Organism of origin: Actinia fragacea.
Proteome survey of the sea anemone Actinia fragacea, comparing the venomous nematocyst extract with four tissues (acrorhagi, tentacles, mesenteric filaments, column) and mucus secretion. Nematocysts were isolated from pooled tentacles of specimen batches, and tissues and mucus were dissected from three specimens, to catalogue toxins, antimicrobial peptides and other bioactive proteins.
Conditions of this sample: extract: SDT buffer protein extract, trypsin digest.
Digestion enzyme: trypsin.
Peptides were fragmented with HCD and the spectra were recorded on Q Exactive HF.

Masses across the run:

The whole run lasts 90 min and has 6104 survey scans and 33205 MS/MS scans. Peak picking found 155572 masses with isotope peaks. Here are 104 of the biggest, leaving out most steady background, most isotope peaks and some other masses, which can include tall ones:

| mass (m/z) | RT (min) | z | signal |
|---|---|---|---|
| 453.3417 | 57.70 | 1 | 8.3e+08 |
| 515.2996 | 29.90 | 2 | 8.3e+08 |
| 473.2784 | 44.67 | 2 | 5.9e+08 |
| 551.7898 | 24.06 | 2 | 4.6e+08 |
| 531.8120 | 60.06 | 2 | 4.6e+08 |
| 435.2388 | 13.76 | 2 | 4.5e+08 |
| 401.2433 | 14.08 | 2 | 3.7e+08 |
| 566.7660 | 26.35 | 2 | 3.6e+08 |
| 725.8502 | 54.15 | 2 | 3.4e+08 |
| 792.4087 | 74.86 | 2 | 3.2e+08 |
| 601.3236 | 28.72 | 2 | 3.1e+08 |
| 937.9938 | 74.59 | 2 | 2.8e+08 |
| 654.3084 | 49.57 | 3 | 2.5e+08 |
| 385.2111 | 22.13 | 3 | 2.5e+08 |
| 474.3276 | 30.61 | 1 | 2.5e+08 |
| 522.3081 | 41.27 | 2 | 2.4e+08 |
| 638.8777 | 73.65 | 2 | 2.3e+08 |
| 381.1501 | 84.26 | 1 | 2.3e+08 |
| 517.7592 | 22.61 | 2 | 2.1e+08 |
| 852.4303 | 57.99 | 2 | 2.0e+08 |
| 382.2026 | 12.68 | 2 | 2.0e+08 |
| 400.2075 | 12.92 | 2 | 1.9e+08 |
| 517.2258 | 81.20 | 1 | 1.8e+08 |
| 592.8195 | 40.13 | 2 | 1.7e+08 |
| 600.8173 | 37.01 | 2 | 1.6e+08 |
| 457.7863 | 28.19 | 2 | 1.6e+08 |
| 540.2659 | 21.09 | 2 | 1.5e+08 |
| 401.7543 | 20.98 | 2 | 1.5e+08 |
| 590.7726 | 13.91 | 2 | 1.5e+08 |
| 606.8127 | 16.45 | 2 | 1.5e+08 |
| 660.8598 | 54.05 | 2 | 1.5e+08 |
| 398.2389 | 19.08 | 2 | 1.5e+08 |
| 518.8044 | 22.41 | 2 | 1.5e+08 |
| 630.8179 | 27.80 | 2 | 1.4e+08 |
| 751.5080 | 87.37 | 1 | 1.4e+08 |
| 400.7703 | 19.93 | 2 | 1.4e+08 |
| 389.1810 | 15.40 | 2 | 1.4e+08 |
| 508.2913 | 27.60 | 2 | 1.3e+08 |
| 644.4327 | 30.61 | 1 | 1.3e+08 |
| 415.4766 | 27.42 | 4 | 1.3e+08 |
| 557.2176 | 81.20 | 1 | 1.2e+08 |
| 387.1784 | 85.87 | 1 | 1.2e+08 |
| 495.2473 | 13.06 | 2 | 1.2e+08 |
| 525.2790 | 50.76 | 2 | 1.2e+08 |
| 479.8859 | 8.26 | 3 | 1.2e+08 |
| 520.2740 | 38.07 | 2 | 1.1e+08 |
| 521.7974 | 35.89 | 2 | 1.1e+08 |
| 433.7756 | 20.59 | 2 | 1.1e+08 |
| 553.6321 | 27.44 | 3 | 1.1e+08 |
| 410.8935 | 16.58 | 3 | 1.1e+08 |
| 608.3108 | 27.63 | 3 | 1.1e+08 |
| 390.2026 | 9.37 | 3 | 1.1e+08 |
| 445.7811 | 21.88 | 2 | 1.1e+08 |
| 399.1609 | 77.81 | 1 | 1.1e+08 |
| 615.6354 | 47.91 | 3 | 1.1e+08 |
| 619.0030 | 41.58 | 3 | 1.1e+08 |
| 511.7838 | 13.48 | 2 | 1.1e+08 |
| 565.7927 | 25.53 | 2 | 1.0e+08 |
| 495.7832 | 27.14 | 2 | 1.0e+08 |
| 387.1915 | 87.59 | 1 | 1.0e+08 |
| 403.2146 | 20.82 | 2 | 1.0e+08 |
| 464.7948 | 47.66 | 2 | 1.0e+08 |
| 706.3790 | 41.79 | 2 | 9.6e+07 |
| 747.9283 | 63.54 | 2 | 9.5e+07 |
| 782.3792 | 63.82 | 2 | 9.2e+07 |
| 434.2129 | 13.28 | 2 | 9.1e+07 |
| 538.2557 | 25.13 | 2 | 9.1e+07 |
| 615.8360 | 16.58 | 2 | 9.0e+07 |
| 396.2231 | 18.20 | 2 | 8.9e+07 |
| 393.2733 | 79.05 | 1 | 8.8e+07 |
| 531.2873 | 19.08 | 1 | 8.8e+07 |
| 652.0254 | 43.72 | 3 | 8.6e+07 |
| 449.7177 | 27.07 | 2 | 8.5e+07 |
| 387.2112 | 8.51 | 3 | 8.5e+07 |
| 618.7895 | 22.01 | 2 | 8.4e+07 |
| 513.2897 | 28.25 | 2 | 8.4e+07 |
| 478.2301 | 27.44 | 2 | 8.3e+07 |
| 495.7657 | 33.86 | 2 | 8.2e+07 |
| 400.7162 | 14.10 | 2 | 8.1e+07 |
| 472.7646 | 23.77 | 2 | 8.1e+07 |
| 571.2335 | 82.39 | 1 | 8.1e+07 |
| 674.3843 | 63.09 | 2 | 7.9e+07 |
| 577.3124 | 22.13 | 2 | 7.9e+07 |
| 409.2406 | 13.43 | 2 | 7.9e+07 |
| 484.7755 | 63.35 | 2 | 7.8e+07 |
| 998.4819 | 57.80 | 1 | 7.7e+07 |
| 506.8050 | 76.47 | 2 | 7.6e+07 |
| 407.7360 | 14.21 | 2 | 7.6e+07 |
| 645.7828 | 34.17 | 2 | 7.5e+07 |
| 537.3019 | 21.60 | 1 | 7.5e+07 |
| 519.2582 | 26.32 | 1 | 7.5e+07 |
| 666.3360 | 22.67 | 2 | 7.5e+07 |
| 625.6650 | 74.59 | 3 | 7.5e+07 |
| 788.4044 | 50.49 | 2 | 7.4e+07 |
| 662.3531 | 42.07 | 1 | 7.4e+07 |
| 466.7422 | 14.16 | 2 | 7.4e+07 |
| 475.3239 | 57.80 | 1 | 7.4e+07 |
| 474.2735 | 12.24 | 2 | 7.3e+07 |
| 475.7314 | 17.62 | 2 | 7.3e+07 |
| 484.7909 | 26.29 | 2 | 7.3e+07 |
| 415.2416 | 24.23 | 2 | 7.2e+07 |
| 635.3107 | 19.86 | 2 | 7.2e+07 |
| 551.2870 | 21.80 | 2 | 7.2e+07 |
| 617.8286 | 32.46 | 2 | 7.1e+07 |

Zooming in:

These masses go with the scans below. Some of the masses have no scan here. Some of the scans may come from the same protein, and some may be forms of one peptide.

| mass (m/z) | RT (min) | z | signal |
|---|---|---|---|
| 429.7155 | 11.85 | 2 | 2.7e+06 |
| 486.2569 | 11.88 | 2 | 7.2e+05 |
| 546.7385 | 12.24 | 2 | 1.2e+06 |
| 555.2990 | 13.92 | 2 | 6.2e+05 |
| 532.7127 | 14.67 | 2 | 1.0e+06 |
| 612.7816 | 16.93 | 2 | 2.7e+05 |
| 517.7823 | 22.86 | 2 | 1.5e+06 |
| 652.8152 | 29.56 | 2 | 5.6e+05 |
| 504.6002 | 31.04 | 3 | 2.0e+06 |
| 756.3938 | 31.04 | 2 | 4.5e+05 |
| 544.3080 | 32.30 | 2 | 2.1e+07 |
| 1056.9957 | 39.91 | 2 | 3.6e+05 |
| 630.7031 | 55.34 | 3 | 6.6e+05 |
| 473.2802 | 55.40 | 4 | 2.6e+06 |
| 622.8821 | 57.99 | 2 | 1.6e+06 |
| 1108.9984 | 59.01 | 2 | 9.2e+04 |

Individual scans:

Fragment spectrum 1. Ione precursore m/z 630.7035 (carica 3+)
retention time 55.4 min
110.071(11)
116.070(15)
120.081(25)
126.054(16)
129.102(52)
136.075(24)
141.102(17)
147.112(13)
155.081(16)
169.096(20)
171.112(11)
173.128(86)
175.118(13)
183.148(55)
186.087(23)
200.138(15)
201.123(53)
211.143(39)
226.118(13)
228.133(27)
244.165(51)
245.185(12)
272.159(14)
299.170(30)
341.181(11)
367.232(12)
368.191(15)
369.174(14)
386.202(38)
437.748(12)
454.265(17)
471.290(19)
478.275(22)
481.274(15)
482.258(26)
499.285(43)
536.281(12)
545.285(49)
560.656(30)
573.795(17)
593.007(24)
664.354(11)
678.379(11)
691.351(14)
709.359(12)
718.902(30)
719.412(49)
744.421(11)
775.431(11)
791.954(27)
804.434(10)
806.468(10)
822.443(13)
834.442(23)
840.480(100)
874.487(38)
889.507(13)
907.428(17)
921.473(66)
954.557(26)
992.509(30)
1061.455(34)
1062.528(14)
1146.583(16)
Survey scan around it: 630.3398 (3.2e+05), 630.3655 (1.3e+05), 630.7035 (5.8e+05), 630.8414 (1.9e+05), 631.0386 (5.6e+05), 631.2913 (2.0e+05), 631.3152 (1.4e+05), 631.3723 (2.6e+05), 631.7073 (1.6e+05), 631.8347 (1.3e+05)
Assignment: IPPPEQLLKPLWPHPK - 99%
Source protein: Alanine--glyoxylate aminotransferase (LOC116300507, A0A6P8ICF4, Actinia tenebrosa)
Marked peaks:
y1 147.112
y2 244.165
y4 478.275
y5 664.354
y7 874.487
y7(2+) 437.748
y13(2+) 791.954
y14(2+) 840.480
y14(3+) 560.656
y15(3+) 593.007
b2 211.143
b7 775.431
y1-H2O 129.102
a2 183.148
int PPEQLL 678.379
imm(H) 110.071
Probable co-eluting peptide: IGPASDGLNIFR (2+, m/z 630.34): b2 171.112, y1 175.118, y6 719.412, y7 834.442, y8 921.473, y9 992.509, y11 1146.583

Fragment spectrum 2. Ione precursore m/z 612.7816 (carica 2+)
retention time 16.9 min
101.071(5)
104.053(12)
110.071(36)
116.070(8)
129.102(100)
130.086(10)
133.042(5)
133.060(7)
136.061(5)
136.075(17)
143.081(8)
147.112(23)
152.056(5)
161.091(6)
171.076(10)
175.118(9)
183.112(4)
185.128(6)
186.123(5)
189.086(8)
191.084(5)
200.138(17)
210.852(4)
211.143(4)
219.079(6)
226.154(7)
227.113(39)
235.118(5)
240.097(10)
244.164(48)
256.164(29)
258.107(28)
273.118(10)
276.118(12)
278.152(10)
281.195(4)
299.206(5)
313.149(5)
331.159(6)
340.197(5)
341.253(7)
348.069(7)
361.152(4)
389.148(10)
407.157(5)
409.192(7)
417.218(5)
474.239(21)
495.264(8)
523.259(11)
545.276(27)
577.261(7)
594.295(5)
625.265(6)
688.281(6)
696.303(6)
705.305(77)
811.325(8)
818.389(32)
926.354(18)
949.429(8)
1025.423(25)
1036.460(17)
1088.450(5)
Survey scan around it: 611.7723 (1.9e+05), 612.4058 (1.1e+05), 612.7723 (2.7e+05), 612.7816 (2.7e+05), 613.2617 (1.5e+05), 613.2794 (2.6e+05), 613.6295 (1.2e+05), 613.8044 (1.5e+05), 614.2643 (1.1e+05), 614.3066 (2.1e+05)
Assignment: AKVDDASEMMK - 99%
Source protein: Histone-binding protein N1/N2-like isoform X1 (LOC116293519, A0A6P8HW04, Actinia tenebrosa)
Marked peaks:
y1 147.112
y2 278.152
y3 409.192
y5 625.265
y6 696.303
y7 811.325
y8 926.354
y9 1025.423
y10(2+) 577.261
b2 200.138
b3 299.206
y1-H2O 129.102
y1-NH3 130.086
b2-NH3 183.112
b3-H2O 281.195
imm(M) 104.053

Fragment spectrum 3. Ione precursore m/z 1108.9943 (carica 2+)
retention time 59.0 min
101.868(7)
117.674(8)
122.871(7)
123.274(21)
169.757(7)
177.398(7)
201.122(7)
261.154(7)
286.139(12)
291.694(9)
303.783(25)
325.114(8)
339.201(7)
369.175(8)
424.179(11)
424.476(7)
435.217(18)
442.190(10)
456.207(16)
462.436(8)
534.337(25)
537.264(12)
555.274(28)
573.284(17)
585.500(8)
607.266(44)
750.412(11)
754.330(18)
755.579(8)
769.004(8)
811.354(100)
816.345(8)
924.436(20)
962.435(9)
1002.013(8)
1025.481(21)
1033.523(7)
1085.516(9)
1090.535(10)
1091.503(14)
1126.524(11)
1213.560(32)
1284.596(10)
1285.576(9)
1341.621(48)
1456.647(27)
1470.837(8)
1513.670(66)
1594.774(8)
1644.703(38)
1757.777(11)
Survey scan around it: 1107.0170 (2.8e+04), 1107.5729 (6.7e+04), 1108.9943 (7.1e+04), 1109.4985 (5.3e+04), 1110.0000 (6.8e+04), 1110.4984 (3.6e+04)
Assignment: ADVSSLMGN[Deamidated]GASTTIGFGDSSNK - 99%
Source protein: Histone-binding protein N1/N2-like isoform X1 (LOC116293519, A0A6P8HW04, Actinia tenebrosa)
Marked peaks:
y2 261.154
y4 435.217
y6 607.266
y7 754.330
y8 811.354
y9 924.436
y10 1025.481
y11 1126.524
y12 1213.560
y13 1284.596
y14 1341.621
y15 1456.647
y16 1513.670
y17 1644.703
y18 1757.777
b3 286.139
b6 573.284
b5-H2O 442.190
b6-H2O 555.274
int SL 201.122

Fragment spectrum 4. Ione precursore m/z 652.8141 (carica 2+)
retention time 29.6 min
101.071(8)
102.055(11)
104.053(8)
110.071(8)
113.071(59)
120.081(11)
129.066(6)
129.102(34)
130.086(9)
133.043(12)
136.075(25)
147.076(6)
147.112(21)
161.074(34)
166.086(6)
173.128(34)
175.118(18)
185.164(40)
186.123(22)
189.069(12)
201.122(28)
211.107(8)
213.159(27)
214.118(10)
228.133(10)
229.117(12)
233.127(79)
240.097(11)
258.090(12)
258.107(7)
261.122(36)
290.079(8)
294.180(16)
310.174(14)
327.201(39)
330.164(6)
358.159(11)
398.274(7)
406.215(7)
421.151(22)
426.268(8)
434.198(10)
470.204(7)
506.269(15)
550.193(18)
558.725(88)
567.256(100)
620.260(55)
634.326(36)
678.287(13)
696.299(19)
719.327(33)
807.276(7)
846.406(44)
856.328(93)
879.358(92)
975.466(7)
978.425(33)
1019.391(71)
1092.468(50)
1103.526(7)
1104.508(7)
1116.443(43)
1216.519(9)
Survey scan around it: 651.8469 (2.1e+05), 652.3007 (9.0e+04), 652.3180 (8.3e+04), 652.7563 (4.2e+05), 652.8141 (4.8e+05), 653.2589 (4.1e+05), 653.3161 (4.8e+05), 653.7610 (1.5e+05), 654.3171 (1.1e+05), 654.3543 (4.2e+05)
Assignment: VLNVC[Carbamidomethyl]VGESGDR - 99%
Source protein: Large ribosomal subunit protein uL5 (LOC116292139, A0A6P8HRE4, Actinia tenebrosa)
Marked peaks:
y1 175.118
y4 434.198
y6 620.260
y7 719.327
y8 879.358
y9 978.425
y10 1092.468
b2 213.159
b3 327.201
b4 426.268
b3-NH3 310.174
a2 185.164
a4 398.274
imm(E) 102.055
imm(C(cam)) 133.043

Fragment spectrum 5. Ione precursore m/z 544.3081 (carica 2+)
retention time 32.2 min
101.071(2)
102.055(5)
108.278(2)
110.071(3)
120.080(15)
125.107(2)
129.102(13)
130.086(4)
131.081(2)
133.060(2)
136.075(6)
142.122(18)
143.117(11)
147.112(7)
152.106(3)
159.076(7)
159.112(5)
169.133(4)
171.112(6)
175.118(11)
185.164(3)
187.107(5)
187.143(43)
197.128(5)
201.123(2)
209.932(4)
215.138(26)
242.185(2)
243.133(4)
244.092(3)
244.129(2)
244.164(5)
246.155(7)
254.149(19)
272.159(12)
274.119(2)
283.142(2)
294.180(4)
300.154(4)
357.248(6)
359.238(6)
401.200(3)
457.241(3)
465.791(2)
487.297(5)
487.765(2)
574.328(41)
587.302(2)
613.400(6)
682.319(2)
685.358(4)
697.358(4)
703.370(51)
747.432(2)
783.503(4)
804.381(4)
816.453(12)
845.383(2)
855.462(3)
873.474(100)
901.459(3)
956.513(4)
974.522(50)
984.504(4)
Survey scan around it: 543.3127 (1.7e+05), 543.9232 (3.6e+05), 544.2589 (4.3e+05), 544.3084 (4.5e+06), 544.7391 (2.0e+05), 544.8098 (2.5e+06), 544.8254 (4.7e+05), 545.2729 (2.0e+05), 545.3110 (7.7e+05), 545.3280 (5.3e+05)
Assignment: unassigned

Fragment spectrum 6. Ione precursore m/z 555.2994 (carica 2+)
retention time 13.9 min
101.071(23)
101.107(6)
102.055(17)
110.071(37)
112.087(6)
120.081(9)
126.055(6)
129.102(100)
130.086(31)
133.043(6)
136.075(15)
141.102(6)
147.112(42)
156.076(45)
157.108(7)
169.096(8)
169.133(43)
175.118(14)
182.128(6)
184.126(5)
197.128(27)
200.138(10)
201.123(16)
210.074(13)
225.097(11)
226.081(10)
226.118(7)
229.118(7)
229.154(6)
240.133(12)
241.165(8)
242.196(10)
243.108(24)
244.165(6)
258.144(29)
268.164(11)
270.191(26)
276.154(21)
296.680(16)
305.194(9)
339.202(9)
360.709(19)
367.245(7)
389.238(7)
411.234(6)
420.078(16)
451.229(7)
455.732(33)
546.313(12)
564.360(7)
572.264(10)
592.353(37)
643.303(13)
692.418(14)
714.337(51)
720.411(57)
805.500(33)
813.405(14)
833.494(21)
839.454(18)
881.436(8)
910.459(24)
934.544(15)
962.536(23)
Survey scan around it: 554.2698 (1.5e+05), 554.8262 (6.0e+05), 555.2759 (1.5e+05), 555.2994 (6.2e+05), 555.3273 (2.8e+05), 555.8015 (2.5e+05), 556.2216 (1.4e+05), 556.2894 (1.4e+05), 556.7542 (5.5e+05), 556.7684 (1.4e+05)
Assignment: KAPVAATDISH - 99%
Source protein: Histone-binding protein N1/N2-like isoform X1 (LOC116293519, A0A6P8HW04, Actinia tenebrosa)
Marked peaks:
y1 156.076
y2 243.108
y5 572.264
y6 643.303
y7 714.337
y8 813.405
y9 910.459
y9(2+) 455.732
b2 200.138
y2-H2O 225.097
b2-H2O 182.128
a1 101.107
int APV 268.164
int APVA 339.202
imm(H) 110.071

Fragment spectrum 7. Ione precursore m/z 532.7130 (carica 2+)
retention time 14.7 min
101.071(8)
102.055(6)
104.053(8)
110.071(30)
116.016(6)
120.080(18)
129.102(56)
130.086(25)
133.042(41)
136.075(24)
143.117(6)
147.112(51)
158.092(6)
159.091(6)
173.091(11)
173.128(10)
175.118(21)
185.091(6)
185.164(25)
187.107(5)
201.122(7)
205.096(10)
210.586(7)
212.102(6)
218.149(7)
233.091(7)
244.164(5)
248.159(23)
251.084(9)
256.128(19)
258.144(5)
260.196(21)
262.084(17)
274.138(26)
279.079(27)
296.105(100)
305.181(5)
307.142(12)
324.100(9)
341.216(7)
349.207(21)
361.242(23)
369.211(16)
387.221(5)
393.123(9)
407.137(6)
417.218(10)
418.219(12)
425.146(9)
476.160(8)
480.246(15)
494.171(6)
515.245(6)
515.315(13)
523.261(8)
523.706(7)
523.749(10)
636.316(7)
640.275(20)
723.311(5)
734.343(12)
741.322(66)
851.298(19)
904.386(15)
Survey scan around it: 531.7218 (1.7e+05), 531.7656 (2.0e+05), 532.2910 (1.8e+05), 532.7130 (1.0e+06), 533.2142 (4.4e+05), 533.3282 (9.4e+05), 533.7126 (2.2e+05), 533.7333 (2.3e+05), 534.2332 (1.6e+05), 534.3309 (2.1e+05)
Assignment: unassigned

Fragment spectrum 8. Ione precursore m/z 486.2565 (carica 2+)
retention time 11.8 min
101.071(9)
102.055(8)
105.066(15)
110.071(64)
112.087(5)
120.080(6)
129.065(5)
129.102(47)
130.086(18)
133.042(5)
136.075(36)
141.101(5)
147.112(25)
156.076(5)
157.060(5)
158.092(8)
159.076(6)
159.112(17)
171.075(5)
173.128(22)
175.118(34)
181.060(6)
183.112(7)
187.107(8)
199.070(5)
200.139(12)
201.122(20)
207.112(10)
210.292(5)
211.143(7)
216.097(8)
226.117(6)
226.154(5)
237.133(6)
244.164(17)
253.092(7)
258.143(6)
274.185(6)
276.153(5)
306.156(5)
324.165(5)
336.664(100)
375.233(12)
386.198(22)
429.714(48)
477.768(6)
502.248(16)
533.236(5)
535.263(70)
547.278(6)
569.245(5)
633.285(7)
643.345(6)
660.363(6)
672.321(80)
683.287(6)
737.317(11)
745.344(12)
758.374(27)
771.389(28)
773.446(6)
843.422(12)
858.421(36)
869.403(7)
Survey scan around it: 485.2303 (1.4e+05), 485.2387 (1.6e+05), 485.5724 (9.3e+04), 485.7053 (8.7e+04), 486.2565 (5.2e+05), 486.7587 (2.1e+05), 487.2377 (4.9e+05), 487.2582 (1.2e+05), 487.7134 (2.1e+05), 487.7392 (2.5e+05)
Assignment: ISVHC[Carbamidomethyl]TVR - 99%
Source protein: Large ribosomal subunit protein uL5 (LOC116292139, A0A6P8HRE4, Actinia tenebrosa)
Marked peaks:
y1 175.118
y2 274.185
y3 375.233
y4 535.263
y5 672.321
y5(2+) 336.664
y6 771.389
y6(2+) 386.198
y7 858.421
y7(2+) 429.714
b2 201.122
y1-NH3 158.092
b2-H2O 183.112
a2 173.128
int SV-CO 159.112
int SV 187.107
int VH 237.133
int SVH-H2O 306.156
int SVH 324.165
imm(H) 110.071
imm(R-NH3) 112.087
imm(C(cam)) 133.042

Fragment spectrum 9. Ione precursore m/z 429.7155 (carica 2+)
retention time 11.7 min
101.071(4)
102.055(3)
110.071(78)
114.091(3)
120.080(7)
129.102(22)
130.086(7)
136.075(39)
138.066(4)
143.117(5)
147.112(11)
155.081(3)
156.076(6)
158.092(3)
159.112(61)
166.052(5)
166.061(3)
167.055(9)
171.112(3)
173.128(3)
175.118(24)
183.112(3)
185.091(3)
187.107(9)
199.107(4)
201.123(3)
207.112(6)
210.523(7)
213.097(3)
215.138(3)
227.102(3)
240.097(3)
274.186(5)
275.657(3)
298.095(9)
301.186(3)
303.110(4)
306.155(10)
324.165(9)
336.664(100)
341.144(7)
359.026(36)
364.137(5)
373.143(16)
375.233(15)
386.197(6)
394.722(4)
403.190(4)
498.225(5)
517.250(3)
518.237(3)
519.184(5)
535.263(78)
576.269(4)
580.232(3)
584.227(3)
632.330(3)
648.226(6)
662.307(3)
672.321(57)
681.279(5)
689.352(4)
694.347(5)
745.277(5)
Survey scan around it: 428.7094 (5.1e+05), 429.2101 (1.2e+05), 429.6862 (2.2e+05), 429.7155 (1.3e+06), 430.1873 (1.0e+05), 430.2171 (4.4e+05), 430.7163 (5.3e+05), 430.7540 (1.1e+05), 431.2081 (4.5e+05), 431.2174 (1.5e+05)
Relative to scan 8, this peptide measures about 113.08 Da lighter. The two peak together, so the shorter may have broken off the longer in the ion source. Recurring here: scan 8's y1, y2, y3, y4, y5, y5(2+) and y6(2+).
Assignment: SVHC[Carbamidomethyl]TVR - 99%
Source protein: Large ribosomal subunit protein uL5 (LOC116292139, A0A6P8HRE4, Actinia tenebrosa)
Marked peaks:
y1 175.118
y2 274.186
y3 375.233
y4 535.263
y5 672.321
y5(2+) 336.664
y6(2+) 386.197
b2 187.107
b3 324.165
y1-NH3 158.092
y4-H2O 517.250
y4-NH3 518.237
b3-H2O 306.155
a2 159.112
int TV-CO 173.128
int TV-H2O 183.112
int TV 201.123
int HC[Carbamidomethyl] 298.095
imm(H) 110.071

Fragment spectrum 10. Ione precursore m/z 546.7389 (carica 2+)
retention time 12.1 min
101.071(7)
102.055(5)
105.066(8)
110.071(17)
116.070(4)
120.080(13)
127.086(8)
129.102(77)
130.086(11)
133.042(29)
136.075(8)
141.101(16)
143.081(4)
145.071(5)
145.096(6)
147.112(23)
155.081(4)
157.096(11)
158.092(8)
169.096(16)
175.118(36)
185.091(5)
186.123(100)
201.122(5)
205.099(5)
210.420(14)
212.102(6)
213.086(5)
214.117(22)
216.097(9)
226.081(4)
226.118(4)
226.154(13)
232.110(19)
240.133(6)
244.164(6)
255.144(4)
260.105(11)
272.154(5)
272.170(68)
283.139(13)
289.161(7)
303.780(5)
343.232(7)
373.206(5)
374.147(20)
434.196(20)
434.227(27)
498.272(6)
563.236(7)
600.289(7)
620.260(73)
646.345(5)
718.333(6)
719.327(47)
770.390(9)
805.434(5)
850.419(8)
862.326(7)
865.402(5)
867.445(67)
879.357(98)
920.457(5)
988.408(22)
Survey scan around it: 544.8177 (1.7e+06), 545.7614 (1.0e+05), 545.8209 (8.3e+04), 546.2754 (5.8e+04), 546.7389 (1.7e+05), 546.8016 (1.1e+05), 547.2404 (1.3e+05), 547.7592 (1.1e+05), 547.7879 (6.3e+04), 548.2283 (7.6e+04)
Against scan 4, this peptide measures about 212.15 Da lighter. The peaks in common include scan 4's y1, y4, y6, y7 and y8. Moved by the same mass: scan 4's b4 to 214.117 (b2 here).
Assignment: NVC[Carbamidomethyl]VGESGDR - 99%
Source protein: Large ribosomal subunit protein uL5 (LOC116292139, A0A6P8HRE4, Actinia tenebrosa)
Marked peaks:
y1 175.118
y4 434.196
y5 563.236
y6 620.260
y7 719.327
y8 879.357
b2 214.117
b3 374.147
y1-NH3 158.092
y8-NH3 862.326
a2 186.123
imm(E) 102.055
imm(C(cam)) 133.042

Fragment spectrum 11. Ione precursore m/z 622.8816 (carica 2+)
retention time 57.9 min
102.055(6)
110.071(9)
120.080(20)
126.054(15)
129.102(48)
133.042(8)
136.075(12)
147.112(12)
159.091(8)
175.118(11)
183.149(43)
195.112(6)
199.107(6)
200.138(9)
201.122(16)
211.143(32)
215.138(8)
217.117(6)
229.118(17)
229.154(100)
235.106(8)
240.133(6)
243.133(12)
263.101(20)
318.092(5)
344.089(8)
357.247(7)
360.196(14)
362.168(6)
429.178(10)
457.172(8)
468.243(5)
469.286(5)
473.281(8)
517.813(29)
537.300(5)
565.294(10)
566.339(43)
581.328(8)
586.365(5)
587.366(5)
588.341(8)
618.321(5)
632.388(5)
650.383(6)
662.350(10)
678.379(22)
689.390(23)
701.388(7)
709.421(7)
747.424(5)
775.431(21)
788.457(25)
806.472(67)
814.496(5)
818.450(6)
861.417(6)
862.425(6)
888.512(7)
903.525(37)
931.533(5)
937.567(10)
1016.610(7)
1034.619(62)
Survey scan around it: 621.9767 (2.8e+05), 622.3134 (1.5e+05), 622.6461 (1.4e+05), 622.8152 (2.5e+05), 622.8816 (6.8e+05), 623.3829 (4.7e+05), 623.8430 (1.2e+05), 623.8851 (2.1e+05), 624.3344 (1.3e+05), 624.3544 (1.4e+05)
Relative to scan 1, this peptide measures about 645.34 Da lighter. Recurring here: scan 1's b2 and b7. Moved by the same mass, divided by the ion's charge: scan 1's y7 to 229.154 (y2 here), y13(2+) to 469.286 (y8(2+) here), y14(2+) to 517.813 (y9(2+) here).
Assignment: IPPPEQLLKPL - 99%
Source protein: Alanine--glyoxylate aminotransferase (LOC116300507, A0A6P8ICF4, Actinia tenebrosa)
Marked peaks:
y2 229.154
y3 357.247
y8 937.567
y8(2+) 469.286
y9 1034.619
y9(2+) 517.813
y10(2+) 566.339
b2 211.143
b6 662.350
b7 775.431
b8 888.512
b9 1016.610
a2 183.149
int PEQL 468.243
int PPEQL 565.294
int PEQLL 581.328
int PPEQLL 678.379
int PEQLLK 709.421
imm(E) 102.055

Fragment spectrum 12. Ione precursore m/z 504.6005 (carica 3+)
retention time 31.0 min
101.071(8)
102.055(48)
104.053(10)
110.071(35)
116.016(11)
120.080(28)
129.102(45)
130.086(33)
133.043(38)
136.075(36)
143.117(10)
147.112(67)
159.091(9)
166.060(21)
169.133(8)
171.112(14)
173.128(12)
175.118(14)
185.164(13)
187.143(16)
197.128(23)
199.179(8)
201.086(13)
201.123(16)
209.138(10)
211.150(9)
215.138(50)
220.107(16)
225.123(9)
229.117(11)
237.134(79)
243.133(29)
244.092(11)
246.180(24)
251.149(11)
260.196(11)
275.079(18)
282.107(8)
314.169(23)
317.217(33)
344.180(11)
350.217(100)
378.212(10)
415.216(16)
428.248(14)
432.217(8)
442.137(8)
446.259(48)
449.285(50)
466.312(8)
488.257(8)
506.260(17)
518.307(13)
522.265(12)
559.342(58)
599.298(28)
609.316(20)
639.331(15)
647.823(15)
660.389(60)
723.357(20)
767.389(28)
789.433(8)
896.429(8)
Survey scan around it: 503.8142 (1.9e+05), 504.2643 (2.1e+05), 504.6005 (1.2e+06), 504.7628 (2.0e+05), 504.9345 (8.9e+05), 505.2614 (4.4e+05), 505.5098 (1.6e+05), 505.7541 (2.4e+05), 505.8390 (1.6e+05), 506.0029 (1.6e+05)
Assignment: VHLVC[Carbamidomethyl]NETLEAVK - 99%
Source protein: Histone-binding protein N1/N2-like isoform X1 (LOC116293519, A0A6P8HW04, Actinia tenebrosa)
Marked peaks:
y1 147.112
y2 246.180
y3 317.217
y4 446.259
y5 559.342
y6 660.389
y7 789.433
b2 237.134
b3 350.217
b4 449.285
b5 609.316
b6 723.357
y1-H2O 129.102
y1-NH3 130.086
y4-H2O 428.248
a2 209.138
int AV-CO 143.117
int AV 171.112
int TL-CO 187.143
int TL-H2O 197.128
int EA 201.086
int TL 215.138
int LE-H2O 225.123
int LE 243.133
int NE 244.092
int HL 251.149
int C[Carbamidomethyl]N 275.079
int LEA 314.169
int ETL 344.180
int TLEA 415.216
imm(E) 102.055
imm(H) 110.071
imm(C(cam)) 133.043

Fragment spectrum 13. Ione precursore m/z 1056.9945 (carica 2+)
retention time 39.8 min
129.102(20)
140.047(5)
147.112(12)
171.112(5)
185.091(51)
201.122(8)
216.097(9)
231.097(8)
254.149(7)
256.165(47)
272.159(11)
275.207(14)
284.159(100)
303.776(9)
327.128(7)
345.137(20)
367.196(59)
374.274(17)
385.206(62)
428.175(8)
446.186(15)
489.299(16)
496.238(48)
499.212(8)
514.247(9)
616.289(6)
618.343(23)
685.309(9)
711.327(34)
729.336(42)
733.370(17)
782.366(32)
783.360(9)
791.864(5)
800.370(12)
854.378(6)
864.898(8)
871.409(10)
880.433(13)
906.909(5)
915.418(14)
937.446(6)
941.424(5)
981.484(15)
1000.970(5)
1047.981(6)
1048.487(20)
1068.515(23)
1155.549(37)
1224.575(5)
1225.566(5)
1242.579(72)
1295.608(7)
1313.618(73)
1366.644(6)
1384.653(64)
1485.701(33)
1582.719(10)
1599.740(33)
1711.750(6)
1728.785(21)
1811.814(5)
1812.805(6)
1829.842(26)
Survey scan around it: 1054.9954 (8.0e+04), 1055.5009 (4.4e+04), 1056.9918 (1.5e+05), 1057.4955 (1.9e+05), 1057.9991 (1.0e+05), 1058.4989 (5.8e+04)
Assignment: [Acetyl]-AAVTENTAASSSTFDEDVKK - 99%
Source protein: Histone-binding protein N1/N2-like isoform X1 (LOC116293519, A0A6P8HW04, Actinia tenebrosa)
Marked peaks:
y1 147.112
y2 275.207
y3 374.274
y4 489.299
y5 618.343
y6 733.370
y7 880.433
y8 981.484
y9 1068.515
y10 1155.549
y11 1242.579
y12 1313.618
y13 1384.653
y14 1485.701
y15 1599.740
y16 1728.785
y16(2+) 864.898
y17 1829.842
y17(2+) 915.418
b2 185.091
b3 284.159
b4 385.206
b5 514.247
b7 729.336
b8 800.370
b9 871.409
y1-H2O 129.102
y11-H2O 1224.575
y12-H2O 1295.608
y13-H2O 1366.644
y15-NH3 1582.719
y15-NH3(2+) 791.864
y16-NH3 1711.750
y17-H2O 1811.814
y17-NH3 1812.805
y17-NH3(2+) 906.909
b4-H2O 367.196
b5-H2O 496.238
b7-H2O 711.327
b8-H2O 782.366
b9-NH3 854.378
b10-NH3 941.424
a3 256.165
p-H2O(2+) 1047.981
p-NH3(2+) 1048.487
int AV 171.112
int VT 201.122
int NT 216.097
int TE 231.097
int AVT-H2O 254.149
int AVT 272.159
int TEN-H2O 327.128
int TEN 345.137
int TENT 446.186

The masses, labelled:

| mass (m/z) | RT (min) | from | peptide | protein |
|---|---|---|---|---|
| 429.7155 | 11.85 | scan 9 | SVHC[Carbamidomethyl]TVR | Large ribosomal subunit protein uL5 (A0A6P8HRE4) |
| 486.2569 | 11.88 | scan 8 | ISVHC[Carbamidomethyl]TVR | Large ribosomal subunit protein uL5 (A0A6P8HRE4) |
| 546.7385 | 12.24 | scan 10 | NVC[Carbamidomethyl]VGESGDR | Large ribosomal subunit protein uL5 (A0A6P8HRE4) |
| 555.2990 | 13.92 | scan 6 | KAPVAATDISH | Histone-binding protein N1/N2-like isoform X1 (A0A6P8HW04) |
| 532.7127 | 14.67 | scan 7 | unknown | - |
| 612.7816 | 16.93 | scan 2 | AKVDDASEMMK | Histone-binding protein N1/N2-like isoform X1 (A0A6P8HW04) |
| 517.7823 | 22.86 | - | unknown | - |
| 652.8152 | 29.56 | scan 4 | VLNVC[Carbamidomethyl]VGESGDR | Large ribosomal subunit protein uL5 (A0A6P8HRE4) |
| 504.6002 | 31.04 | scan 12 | VHLVC[Carbamidomethyl]NETLEAVK | Histone-binding protein N1/N2-like isoform X1 (A0A6P8HW04) |
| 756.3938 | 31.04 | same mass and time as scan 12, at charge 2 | VHLVC[Carbamidomethyl]NETLEAVK | Histone-binding protein N1/N2-like isoform X1 (A0A6P8HW04) |
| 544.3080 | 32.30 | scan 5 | unknown | - |
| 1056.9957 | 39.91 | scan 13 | [Acetyl]-AAVTENTAASSSTFDEDVKK | Histone-binding protein N1/N2-like isoform X1 (A0A6P8HW04) |
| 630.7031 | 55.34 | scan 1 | IPPPEQLLKPLWPHPK | Alanine--glyoxylate aminotransferase (A0A6P8ICF4) |
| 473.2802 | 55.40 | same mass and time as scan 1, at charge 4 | IPPPEQLLKPLWPHPK | Alanine--glyoxylate aminotransferase (A0A6P8ICF4) |
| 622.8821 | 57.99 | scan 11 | IPPPEQLLKPL | Alanine--glyoxylate aminotransferase (A0A6P8ICF4) |
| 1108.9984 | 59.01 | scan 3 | ADVSSLMGN[Deamidated]GASTTIGFGDSSNK | Histone-binding protein N1/N2-like isoform X1 (A0A6P8HW04) |

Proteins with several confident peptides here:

- Scans 1 and 11: 2 peptides of Alanine--glyoxylate aminotransferase (LOC116300507, A0A6P8ICF4, Actinia tenebrosa). These scans cover residues 12-27 of its 396 residues.
- Scans 2, 3, 6, 12 and 13: 5 peptides of Histone-binding protein N1/N2-like isoform X1 (LOC116293519, A0A6P8HW04, Actinia tenebrosa). These scans cover residues 2-21, 28-40, 437-447, 453-475 and 486-496 of its 550 residues.
- Scans 4, 8, 9 and 10: 4 peptides of Large ribosomal subunit protein uL5 (LOC116292139, A0A6P8HRE4, Actinia tenebrosa). These scans cover residues 19-30 and 66-73 of its 175 residues.